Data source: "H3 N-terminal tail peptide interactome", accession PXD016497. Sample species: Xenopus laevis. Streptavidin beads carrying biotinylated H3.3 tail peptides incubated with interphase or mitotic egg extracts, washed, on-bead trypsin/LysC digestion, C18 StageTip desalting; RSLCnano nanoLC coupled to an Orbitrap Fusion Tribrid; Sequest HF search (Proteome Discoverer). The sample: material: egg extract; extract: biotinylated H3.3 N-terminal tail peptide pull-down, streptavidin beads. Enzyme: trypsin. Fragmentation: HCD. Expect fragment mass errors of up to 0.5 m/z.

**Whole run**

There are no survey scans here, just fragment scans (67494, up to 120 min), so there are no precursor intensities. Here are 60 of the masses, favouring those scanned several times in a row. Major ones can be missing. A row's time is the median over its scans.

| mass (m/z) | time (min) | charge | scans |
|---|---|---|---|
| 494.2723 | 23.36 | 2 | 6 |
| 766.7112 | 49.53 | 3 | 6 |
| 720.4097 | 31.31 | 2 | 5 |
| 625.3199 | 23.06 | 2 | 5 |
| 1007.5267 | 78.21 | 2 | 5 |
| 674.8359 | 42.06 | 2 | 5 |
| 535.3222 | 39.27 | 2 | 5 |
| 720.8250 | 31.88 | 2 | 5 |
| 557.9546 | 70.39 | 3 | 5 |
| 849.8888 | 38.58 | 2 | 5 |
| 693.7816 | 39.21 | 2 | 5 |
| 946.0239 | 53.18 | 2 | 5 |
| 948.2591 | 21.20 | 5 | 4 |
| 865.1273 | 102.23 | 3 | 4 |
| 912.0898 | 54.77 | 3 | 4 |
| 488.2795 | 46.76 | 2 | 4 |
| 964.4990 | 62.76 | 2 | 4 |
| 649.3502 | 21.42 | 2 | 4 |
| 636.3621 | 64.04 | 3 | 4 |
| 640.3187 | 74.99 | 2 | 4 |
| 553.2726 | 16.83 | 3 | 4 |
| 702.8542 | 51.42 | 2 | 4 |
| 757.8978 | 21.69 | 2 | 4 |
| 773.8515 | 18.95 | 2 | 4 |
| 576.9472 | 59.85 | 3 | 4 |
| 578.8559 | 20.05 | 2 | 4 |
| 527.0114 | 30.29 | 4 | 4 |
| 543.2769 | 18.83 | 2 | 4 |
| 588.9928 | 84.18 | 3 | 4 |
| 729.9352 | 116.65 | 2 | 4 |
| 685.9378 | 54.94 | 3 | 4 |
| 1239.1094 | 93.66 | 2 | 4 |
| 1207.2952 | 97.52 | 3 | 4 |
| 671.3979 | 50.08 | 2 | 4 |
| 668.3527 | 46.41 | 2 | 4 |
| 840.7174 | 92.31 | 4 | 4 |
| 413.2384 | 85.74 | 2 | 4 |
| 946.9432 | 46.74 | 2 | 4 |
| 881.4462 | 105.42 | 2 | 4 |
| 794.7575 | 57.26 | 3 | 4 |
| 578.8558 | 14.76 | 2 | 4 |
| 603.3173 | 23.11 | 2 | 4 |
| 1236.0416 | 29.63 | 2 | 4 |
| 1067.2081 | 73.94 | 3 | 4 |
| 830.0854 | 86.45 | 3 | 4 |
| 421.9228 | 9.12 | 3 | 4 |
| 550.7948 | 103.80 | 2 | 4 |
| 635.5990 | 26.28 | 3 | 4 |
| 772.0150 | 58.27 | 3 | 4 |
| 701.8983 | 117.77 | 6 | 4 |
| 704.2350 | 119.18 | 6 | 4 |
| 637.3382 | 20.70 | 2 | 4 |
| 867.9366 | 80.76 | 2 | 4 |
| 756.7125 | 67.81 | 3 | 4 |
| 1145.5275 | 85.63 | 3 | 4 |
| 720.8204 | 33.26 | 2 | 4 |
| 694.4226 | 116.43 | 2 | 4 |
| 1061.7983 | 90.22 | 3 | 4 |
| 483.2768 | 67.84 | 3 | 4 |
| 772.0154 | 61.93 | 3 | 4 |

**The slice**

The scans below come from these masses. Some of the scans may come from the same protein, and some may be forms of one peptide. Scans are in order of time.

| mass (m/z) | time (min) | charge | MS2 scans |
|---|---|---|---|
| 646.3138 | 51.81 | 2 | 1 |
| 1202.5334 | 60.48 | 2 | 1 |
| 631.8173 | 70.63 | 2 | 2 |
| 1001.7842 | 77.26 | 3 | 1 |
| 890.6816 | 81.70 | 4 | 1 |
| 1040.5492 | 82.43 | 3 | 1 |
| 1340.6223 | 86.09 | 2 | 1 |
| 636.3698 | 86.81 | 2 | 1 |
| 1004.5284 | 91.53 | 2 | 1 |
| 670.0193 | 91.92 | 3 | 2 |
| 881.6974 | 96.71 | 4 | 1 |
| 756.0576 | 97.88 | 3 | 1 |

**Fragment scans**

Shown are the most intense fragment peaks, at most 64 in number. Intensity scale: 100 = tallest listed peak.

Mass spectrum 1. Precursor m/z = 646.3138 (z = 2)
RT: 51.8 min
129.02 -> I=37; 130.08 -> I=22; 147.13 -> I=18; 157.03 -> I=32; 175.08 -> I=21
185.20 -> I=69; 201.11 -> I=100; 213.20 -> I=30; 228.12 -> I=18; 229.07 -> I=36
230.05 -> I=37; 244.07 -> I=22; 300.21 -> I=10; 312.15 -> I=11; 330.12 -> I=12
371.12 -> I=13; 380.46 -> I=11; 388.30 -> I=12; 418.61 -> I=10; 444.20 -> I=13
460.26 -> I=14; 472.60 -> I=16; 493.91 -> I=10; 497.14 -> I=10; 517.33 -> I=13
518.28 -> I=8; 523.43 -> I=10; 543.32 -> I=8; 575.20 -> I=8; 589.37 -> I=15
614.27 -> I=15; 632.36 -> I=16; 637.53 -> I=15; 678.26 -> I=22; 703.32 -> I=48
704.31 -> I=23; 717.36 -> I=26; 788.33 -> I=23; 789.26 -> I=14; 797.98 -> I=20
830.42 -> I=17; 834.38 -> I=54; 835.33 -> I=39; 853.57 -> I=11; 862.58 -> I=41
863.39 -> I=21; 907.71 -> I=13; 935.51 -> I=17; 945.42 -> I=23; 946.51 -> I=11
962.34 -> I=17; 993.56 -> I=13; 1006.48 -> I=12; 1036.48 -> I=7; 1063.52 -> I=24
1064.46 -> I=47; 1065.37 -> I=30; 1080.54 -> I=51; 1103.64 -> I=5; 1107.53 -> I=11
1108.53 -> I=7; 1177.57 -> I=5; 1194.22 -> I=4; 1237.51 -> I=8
Proposed peptide: DLTQMADEQLK
Assignment confidence: 99%
Ions assigned: 147.13 is y1, 388.30 is y3, 517.33 is y4, 632.36 is y5, 703.32 is y6, 834.38 is y7, 962.34 is y8, 1063.52 is y9, 229.07 is b2, 330.12 is b3, 589.37 is b5, 129.02 is y1-H2O, 371.12 is y3-NH3, 614.27 is y5-H2O, 945.42 is y8-NH3, 312.15 is b3-H2O, 201.11 is a2, 637.53 is parent-H2O++, 704.31 is y6 iso1, 946.51 is y8-NH3 iso1

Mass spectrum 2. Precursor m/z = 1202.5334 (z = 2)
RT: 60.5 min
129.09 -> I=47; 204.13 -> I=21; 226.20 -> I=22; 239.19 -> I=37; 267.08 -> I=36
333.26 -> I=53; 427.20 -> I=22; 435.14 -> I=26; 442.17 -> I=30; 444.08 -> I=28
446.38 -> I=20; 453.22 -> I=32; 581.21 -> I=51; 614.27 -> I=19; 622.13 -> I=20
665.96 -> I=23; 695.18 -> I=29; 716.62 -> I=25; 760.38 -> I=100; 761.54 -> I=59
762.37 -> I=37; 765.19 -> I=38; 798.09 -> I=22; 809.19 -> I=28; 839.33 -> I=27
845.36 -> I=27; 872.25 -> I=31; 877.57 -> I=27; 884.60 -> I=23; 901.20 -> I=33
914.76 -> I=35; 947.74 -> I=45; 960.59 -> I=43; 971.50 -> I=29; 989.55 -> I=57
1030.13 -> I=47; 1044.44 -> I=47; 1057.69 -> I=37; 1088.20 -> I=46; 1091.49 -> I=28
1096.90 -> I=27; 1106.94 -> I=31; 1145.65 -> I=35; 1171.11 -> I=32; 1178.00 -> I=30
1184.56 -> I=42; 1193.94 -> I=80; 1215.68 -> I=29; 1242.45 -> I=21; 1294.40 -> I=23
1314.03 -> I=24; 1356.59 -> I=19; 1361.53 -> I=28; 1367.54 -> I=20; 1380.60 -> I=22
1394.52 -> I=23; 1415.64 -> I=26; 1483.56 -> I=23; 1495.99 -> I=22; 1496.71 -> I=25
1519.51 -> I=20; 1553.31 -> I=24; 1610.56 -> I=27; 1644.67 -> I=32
Proposed peptide: HEWQINTYEDVNDPCNLADK
Assignment confidence: 99%
Ions assigned: 333.26 is y3, 446.38 is y4, 760.38 is y7, 989.55 is y9, 267.08 is b2, 453.22 is b3, 581.21 is b4, 1415.64 is b11, 1644.67 is b13, 129.09 is y1-H2O, 435.14 is b3-H2O, 1184.56 is b9-NH3, 239.19 is a2, 1044.44 is a8, 1193.94 is parent-H2O++, 761.54 is y7 iso1

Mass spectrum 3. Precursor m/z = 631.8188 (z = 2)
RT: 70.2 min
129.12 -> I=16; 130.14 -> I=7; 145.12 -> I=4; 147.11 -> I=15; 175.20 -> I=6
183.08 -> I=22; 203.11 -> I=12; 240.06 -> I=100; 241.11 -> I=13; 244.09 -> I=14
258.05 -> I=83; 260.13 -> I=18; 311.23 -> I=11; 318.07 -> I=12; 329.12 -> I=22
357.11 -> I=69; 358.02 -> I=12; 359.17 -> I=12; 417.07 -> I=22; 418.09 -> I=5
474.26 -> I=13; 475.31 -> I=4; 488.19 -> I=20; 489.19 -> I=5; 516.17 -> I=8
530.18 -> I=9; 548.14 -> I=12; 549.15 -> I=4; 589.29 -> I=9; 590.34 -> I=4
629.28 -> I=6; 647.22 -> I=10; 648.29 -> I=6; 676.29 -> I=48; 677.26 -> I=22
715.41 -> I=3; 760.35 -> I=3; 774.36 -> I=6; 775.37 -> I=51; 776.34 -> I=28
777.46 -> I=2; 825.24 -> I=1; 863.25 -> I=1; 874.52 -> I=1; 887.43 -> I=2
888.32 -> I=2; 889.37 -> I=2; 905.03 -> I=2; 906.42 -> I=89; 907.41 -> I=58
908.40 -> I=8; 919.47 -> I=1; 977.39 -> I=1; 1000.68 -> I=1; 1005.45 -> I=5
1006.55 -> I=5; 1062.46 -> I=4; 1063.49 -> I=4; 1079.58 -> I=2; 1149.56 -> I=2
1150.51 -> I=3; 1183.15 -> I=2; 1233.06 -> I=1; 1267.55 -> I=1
Proposed peptide: [Acetyl]-ASGVMVSDDVIK
Assignment confidence: 99%
Ions assigned: 147.11 is y1, 260.13 is y2, 359.17 is y3, 474.26 is y4, 589.29 is y5, 676.29 is y6, 775.37 is y7, 906.42 is y8, 1005.45 is y9, 1062.46 is y10, 1149.56 is y11, 258.05 is b3, 357.11 is b4, 488.19 is b5, 129.12 is y1-H2O, 888.32 is y8-H2O, 889.37 is y8-NH3, 183.08 is b2-H2O, 240.06 is b3-H2O, 329.12 is a4, 358.02 is b4 iso1, 475.31 is y4 iso1, 489.19 is b5 iso1, 590.34 is y5 iso1, 677.26 is y6 iso1, 776.34 is y7 iso1, 907.41 is y8 iso1

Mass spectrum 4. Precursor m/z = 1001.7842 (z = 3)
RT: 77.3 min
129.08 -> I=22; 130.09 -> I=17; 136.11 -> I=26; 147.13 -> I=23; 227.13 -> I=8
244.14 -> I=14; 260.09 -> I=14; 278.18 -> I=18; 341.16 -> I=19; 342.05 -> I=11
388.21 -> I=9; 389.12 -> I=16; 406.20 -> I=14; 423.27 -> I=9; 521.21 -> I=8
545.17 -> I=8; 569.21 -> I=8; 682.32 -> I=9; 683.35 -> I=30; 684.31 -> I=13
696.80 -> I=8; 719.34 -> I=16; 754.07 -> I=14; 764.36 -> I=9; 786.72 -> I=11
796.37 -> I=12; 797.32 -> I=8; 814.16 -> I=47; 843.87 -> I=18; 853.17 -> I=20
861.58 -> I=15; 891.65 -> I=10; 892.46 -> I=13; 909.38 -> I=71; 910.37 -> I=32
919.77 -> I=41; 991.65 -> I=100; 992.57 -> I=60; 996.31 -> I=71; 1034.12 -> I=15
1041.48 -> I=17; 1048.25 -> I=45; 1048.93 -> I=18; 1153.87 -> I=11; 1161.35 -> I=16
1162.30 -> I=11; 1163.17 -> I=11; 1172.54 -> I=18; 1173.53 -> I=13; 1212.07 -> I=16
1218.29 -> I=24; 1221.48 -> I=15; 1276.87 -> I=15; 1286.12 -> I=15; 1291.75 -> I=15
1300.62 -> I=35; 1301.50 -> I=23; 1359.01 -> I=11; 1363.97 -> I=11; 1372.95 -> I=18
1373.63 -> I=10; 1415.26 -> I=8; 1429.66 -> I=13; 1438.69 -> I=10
Proposed peptide: no peptide assigned

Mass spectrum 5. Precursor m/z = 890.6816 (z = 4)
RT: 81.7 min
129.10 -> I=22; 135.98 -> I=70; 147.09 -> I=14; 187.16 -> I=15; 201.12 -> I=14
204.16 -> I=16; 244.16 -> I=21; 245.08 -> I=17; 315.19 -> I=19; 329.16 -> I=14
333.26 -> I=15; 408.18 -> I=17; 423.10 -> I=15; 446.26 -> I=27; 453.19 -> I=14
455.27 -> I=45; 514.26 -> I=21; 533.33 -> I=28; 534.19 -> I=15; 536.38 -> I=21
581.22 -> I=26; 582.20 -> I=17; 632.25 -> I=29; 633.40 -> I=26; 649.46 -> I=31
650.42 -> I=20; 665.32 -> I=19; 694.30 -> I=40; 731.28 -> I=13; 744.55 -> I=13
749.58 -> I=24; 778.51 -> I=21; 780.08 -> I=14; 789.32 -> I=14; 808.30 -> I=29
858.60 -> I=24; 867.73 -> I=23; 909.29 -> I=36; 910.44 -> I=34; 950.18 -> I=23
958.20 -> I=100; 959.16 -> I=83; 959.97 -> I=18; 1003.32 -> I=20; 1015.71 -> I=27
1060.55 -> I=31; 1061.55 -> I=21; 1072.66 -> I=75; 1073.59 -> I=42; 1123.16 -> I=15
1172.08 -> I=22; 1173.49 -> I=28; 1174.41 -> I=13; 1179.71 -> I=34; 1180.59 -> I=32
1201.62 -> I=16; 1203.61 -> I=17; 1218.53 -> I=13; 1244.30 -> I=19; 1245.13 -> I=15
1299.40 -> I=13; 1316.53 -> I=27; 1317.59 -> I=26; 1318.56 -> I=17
Proposed peptide: HEWQINTYEDVNDPCNLADKLGGNTVVSLEGK via the M+1 peak
Assignment confidence: 85%
Ions assigned: 147.09 is y1, 204.16 is y2, 333.26 is y3, 446.26 is y4, 533.33 is y5, 632.25 is y6, 731.28 is y7, 1003.32 is y10, 1060.55 is y11, 744.55 is y15++, 958.20 is y19++, 1015.71 is y20++, 1179.71 is y23++, 1244.30 is y24++, 453.19 is b3, 581.22 is b4, 694.30 is b5, 808.30 is b6, 455.27 is b7++, 1201.62 is b9, 1316.53 is b10, 129.10 is y1-H2O, 187.16 is y2-NH3, 315.19 is y3-H2O, 909.29 is b7 or y18++, 1072.66 is y21++ or b8, 1173.49 is y12 or a9, 135.98 is immonium Y, 1061.55 is y11 iso1, 1317.59 is b10 iso1

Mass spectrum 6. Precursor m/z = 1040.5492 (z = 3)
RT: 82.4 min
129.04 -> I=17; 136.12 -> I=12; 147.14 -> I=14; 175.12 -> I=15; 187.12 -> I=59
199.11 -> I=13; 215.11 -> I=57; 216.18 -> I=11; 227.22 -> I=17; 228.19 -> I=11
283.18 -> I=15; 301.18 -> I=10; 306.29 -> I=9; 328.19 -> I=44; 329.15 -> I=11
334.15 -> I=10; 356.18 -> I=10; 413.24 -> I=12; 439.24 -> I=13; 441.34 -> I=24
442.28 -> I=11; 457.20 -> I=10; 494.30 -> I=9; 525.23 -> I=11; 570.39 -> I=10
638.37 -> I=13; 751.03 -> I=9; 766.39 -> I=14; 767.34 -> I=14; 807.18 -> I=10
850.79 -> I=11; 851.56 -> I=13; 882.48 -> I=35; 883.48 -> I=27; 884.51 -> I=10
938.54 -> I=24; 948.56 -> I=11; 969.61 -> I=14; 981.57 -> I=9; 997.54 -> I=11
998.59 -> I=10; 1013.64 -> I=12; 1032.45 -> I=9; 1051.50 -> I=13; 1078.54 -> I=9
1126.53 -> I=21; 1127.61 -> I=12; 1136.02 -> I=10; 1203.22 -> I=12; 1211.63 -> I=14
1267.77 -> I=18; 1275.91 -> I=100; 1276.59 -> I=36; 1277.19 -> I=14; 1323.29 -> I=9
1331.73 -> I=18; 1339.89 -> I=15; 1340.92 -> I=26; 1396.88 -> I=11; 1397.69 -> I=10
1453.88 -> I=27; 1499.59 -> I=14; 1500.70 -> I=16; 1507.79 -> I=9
Proposed peptide: TIILEPGKEILQGDIGCNVEDPYKTFVK
Assignment confidence: 99%
Ions assigned: 147.14 is y1, 494.30 is y4, 882.48 is y7, 997.54 is y8, 1126.53 is y9, 1499.59 is y13, 807.18 is y14++, 638.37 is y17+++, 1013.64 is y18++, 1275.91 is y23++, 850.79 is y23+++, 1396.88 is y25++, 215.11 is b2, 328.19 is b3, 441.34 is b4, 570.39 is b5, 981.57 is b9, 1507.79 is b14, 129.04 is y1-H2O, 187.12 is a2, 413.24 is a4, 136.12 is immonium Y, 1127.61 is y9 iso1

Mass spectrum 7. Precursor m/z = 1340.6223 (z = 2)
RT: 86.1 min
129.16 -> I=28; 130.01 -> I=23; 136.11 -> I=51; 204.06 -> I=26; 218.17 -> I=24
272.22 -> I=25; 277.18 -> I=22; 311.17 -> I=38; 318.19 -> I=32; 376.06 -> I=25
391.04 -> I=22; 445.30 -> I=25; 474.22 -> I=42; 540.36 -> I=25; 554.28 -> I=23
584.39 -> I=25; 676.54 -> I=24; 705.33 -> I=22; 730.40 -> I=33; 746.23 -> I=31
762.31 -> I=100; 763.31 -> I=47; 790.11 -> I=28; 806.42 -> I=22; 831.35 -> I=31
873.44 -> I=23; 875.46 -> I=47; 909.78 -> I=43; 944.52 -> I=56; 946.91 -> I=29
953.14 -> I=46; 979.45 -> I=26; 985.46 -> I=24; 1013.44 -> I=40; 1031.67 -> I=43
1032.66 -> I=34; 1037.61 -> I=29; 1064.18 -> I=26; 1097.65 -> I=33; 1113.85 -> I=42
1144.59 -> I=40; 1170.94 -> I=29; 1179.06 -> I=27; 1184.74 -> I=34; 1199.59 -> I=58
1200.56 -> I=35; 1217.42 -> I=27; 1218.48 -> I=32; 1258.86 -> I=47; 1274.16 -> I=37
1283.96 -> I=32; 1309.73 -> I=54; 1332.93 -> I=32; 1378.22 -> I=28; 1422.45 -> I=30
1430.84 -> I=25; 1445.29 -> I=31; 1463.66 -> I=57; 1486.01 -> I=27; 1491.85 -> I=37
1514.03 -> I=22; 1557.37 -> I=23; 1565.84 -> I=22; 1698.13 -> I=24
Proposed peptide: YYFYHGLSWPQLSYIAEDENGK
Assignment confidence: 90%
Ions assigned: 204.06 is y2, 318.19 is y3, 762.31 is y7, 875.46 is y8, 1463.66 is y13, 474.22 is b3, 831.35 is b6, 944.52 is b7, 1031.67 is b8, 1217.42 is b9, 129.16 is y1-H2O, 1013.44 is b8-H2O, 1199.59 is b9-H2O, 763.31 is y7 iso1, 1032.66 is b8 iso1, 1200.56 is b9-H2O iso1

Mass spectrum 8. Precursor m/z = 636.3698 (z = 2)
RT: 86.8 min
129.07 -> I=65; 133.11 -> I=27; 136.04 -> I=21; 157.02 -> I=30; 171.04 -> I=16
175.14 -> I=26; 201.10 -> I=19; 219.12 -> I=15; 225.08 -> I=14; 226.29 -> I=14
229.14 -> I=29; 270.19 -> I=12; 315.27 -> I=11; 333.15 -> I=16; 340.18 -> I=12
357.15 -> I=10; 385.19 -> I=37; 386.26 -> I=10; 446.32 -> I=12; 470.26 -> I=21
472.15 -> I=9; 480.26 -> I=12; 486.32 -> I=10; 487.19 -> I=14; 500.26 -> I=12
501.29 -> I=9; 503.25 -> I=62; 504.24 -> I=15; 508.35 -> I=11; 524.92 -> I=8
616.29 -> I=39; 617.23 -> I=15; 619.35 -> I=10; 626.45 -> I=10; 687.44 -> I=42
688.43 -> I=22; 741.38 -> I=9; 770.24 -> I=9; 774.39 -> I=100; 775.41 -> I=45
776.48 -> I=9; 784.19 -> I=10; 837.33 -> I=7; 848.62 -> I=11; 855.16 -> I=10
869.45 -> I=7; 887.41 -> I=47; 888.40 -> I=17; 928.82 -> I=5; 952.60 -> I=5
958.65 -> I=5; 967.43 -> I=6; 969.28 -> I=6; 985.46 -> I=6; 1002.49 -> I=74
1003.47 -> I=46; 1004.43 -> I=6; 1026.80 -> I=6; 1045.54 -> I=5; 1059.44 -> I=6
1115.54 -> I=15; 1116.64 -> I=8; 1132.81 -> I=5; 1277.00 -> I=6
Proposed peptide: GVIDLSALGLTGR
Assignment confidence: 99%
Ions assigned: 175.14 is y1, 333.15 is y3, 446.32 is y4, 503.25 is y5, 616.29 is y6, 687.44 is y7, 774.39 is y8, 887.41 is y9, 1002.49 is y10, 1115.54 is y11, 157.02 is b2, 270.19 is b3, 385.19 is b4, 869.45 is y9-H2O, 985.46 is y10-NH3, 480.26 is b5-H2O, 129.07 is a2, 357.15 is a4, 470.26 is a5, 741.38 is a8, 386.26 is b4 iso1, 504.24 is y5 iso1, 617.23 is y6 iso1, 688.43 is y7 iso1, 775.41 is y8 iso1, 888.40 is y9 iso1, 1003.47 is y10 iso1, 1116.64 is y11 iso1

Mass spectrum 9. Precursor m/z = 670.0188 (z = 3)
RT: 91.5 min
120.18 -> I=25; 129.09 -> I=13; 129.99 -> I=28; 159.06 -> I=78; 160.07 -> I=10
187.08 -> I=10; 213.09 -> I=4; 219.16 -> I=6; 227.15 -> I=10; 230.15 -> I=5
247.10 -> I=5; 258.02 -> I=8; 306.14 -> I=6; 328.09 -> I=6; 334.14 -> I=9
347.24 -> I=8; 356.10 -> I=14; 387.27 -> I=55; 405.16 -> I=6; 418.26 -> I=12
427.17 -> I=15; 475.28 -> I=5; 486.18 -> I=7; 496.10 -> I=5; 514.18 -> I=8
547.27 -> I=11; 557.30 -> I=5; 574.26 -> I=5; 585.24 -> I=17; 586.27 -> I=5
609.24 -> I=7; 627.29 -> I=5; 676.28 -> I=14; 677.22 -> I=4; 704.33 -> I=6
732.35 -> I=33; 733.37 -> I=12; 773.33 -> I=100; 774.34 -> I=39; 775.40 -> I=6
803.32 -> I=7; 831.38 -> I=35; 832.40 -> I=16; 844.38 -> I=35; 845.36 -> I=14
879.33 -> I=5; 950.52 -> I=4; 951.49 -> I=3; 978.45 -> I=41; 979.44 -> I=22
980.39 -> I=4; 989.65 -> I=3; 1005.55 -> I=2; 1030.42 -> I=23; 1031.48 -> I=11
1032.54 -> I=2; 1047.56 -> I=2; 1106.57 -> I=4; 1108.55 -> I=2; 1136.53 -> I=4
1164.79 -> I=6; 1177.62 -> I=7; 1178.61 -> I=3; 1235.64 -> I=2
Proposed peptide: KEDLVFVFWAPEEASLK
Assignment confidence: 99%
Ions assigned: 347.24 is y3, 418.26 is y4, 547.27 is y5, 676.28 is y6, 773.33 is y7, 387.27 is y7++, 844.38 is y8, 1030.42 is y9, 1177.62 is y10, 258.02 is b2, 187.08 is b3++, 486.18 is b4, 585.24 is b5, 732.35 is b6, 978.45 is b8, 1235.64 is b10, 129.09 is y1-H2O, 356.10 is b3-NH3, 609.24 is b10-H2O++, 230.15 is a2, 557.30 is a5, 129.99 is y1-NH3 or b2++, 831.38 is b7 or b14++, 120.18 is immonium F, 159.06 is immonium W, 586.27 is b5 iso1, 677.22 is y6 iso1, 733.37 is b6 iso1, 774.34 is y7 iso1, 845.36 is y8 iso1, 979.44 is b8 iso1, 1031.48 is y9 iso1, 1178.61 is y10 iso1

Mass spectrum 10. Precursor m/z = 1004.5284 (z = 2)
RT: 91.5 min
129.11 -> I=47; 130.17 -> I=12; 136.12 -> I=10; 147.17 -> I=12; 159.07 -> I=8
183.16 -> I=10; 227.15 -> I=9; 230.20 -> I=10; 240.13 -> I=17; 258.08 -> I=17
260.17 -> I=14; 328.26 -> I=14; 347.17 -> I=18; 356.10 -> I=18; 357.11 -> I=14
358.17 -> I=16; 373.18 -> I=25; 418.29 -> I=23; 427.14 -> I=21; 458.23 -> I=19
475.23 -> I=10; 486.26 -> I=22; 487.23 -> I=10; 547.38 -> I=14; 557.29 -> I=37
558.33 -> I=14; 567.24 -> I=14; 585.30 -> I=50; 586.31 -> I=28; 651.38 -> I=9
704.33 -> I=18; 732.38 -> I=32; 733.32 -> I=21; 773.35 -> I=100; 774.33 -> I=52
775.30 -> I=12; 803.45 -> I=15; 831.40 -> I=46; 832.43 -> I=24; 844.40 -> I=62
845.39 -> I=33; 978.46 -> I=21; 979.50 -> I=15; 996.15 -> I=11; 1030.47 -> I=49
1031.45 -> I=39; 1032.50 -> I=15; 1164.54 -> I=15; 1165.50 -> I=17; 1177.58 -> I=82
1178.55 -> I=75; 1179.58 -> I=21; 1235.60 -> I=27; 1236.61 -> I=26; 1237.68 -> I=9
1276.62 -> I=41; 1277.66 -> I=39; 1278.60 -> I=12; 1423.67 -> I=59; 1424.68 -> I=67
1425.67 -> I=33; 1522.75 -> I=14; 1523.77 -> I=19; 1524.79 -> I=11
Same neutral mass as scan 9, in a different charge state and at about the same time. Shared peaks include scan 9's b10, y3, y4, y5, y7, y8, y9 and y10.
Proposed peptide: KEDLVFVFWAPEEASLK
Assignment confidence: 99%
Ions assigned: 147.17 is y1, 260.17 is y2, 347.17 is y3, 418.29 is y4, 547.38 is y5, 773.35 is y7, 844.40 is y8, 1030.47 is y9, 1177.58 is y10, 1276.62 is y11, 1423.67 is y12, 1522.75 is y13, 258.08 is b2, 373.18 is b3, 486.26 is b4, 585.30 is b5, 732.38 is b6, 831.40 is b7, 978.46 is b8, 1164.54 is b9, 1235.60 is b10, 129.11 is y1-H2O, 240.13 is b2-H2O, 356.10 is b3-NH3, 567.24 is b5-H2O, 230.20 is a2, 458.23 is a4, 557.29 is a5, 704.33 is a6, 803.45 is a7, 159.07 is immonium W, 774.33 is y7 iso1, 832.43 is b7 iso1, 845.39 is y8 iso1, 979.50 is b8 iso1, 1031.45 is y9 iso1, 1178.55 is y10 iso1, 1236.61 is b10 iso1, 1277.66 is y11 iso1

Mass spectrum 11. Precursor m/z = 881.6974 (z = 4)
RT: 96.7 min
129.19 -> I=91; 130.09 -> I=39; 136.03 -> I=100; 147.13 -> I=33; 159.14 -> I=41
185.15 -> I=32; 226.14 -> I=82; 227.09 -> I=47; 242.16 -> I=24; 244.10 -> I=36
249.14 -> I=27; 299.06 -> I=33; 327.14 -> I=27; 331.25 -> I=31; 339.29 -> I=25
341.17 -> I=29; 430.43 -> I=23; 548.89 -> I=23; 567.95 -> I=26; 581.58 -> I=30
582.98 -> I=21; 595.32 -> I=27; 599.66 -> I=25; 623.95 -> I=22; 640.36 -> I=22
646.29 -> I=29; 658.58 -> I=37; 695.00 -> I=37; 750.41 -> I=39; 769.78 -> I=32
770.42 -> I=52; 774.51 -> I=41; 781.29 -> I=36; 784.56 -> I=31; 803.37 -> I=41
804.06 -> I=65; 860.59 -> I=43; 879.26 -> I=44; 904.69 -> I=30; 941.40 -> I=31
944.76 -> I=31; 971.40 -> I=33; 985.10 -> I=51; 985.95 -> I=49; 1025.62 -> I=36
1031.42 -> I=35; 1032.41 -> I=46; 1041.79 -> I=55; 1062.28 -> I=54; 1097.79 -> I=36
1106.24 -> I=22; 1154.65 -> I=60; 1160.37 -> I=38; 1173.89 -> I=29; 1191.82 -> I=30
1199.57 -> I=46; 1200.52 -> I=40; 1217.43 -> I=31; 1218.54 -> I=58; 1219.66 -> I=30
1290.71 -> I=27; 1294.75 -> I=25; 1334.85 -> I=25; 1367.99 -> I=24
Proposed peptide: YYFYHGLSWPQLSYIAEDENGKIVGYVLAK
Assignment confidence: 90%
Ions assigned: 147.13 is y1, 331.25 is y3, 430.43 is y4, 581.58 is y11++, 646.29 is y12++, 803.37 is y15++, 941.40 is y17++, 985.10 is y18++, 1041.79 is y19++, 695.00 is y19+++, 327.14 is b2, 774.51 is b5, 1031.42 is b8, 1217.43 is b9, 129.19 is y1-H2O, 1199.57 is b9-H2O, 299.06 is a2, 1290.71 is y12 or y23++, 136.03 is immonium Y, 159.14 is immonium W, 1200.52 is b9-H2O iso1

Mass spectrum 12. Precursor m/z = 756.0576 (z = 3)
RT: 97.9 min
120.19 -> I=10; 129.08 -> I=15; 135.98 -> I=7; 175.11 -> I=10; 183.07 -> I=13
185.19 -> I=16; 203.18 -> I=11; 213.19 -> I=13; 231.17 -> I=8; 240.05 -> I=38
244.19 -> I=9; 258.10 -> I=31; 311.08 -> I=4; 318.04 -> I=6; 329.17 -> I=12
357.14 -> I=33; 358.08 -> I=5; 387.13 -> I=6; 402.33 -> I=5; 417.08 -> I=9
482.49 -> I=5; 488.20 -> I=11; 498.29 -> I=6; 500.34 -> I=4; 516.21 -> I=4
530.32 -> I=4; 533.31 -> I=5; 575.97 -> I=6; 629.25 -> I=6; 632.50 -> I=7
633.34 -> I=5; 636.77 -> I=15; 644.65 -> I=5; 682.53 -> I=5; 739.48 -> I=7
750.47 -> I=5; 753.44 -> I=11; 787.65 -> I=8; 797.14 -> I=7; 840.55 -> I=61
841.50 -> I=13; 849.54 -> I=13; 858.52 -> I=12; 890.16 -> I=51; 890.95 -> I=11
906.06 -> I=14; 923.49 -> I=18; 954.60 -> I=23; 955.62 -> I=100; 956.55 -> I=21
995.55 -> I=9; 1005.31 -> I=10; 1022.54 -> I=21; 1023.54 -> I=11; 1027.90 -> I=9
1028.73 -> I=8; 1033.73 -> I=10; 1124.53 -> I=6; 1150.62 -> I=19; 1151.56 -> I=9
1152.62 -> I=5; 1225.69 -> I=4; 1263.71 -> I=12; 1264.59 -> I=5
Against scan 3, this peptide measures about 1003.53 Da heavier. The peaks in common include that scan's b3, b4 and b5. Moved by the same mass: that scan's y1 to 1150.62 (y9 here), y2 to 1263.71 (y10 here).
Proposed peptide: [Acetyl]-ASGVMVSDDVIKVFNEMKVR
Assignment confidence: 99%
Ions assigned: 175.11 is y1, 402.33 is y3, 533.31 is y4, 923.49 is y7, 1022.54 is y8, 1150.62 is y9, 575.97 is y9++, 1263.71 is y10, 632.50 is y10++, 739.48 is y12++, 797.14 is y13++, 840.55 is y14++, 890.16 is y15++, 955.62 is y16++, 1005.31 is y17++, 1033.73 is y18++, 258.10 is b3, 357.14 is b4, 488.20 is b5, 516.21 is y4-NH3, 183.07 is b2-H2O, 240.05 is b3-H2O, 858.52 is b16-H2O++, 329.17 is a4, 120.19 is immonium F, 358.08 is b4 iso1, 1023.54 is y8 iso1, 1151.56 is y9 iso1, 1264.59 is y10 iso1

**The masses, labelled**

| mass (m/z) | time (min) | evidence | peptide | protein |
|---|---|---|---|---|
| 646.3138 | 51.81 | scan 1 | DLTQMADEQLK | naa10.S |
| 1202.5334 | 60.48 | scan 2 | HEWQINTYEDVNDPCNLADK | cfl1-a |
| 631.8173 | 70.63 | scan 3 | [Acetyl]-ASGVMVSDDVIK | cfl1-a |
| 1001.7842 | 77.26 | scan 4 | no label | - |
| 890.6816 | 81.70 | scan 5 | HEWQINTYEDVNDPCNLADKLGGNTVVSLEGK via the M+1 peak | cfl1-a |
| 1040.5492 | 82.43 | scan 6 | TIILEPGKEILQGDIGCNVEDPYKTFVK | cfl1-a |
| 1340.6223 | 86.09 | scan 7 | YYFYHGLSWPQLSYIAEDENGK | naa10.S |
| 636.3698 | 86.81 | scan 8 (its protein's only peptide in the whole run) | GVIDLSALGLTGR | pik3r4.L (rests on one peptide) |
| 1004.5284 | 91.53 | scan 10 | KEDLVFVFWAPEEASLK | cfl1-a (or a close relative) |
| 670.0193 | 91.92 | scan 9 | KEDLVFVFWAPEEASLK | cfl1-a (or a close relative) |
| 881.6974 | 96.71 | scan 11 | YYFYHGLSWPQLSYIAEDENGKIVGYVLAK | naa10.S |
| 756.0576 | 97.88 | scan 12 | [Acetyl]-ASGVMVSDDVIKVFNEMKVR | cfl1-a |

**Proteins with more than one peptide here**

- Scans 1, 7 and 11: 3 peptides of N-terminal amino-acid N(alpha)-acetyltransferase NatA (naa10.S, Q7ZXW3). These scans cover residues 30-59 and 150-160 of its 237 residues.
- Scans 2, 3, 5, 6, 9, 10 and 12: 6 peptides of Cofilin-1-A (cfl1-a, P45695). These scans cover residues 2-21, 46-73, 96-112 and 133-164 of its 168 residues. 1 of the peptides could also come from a close relative.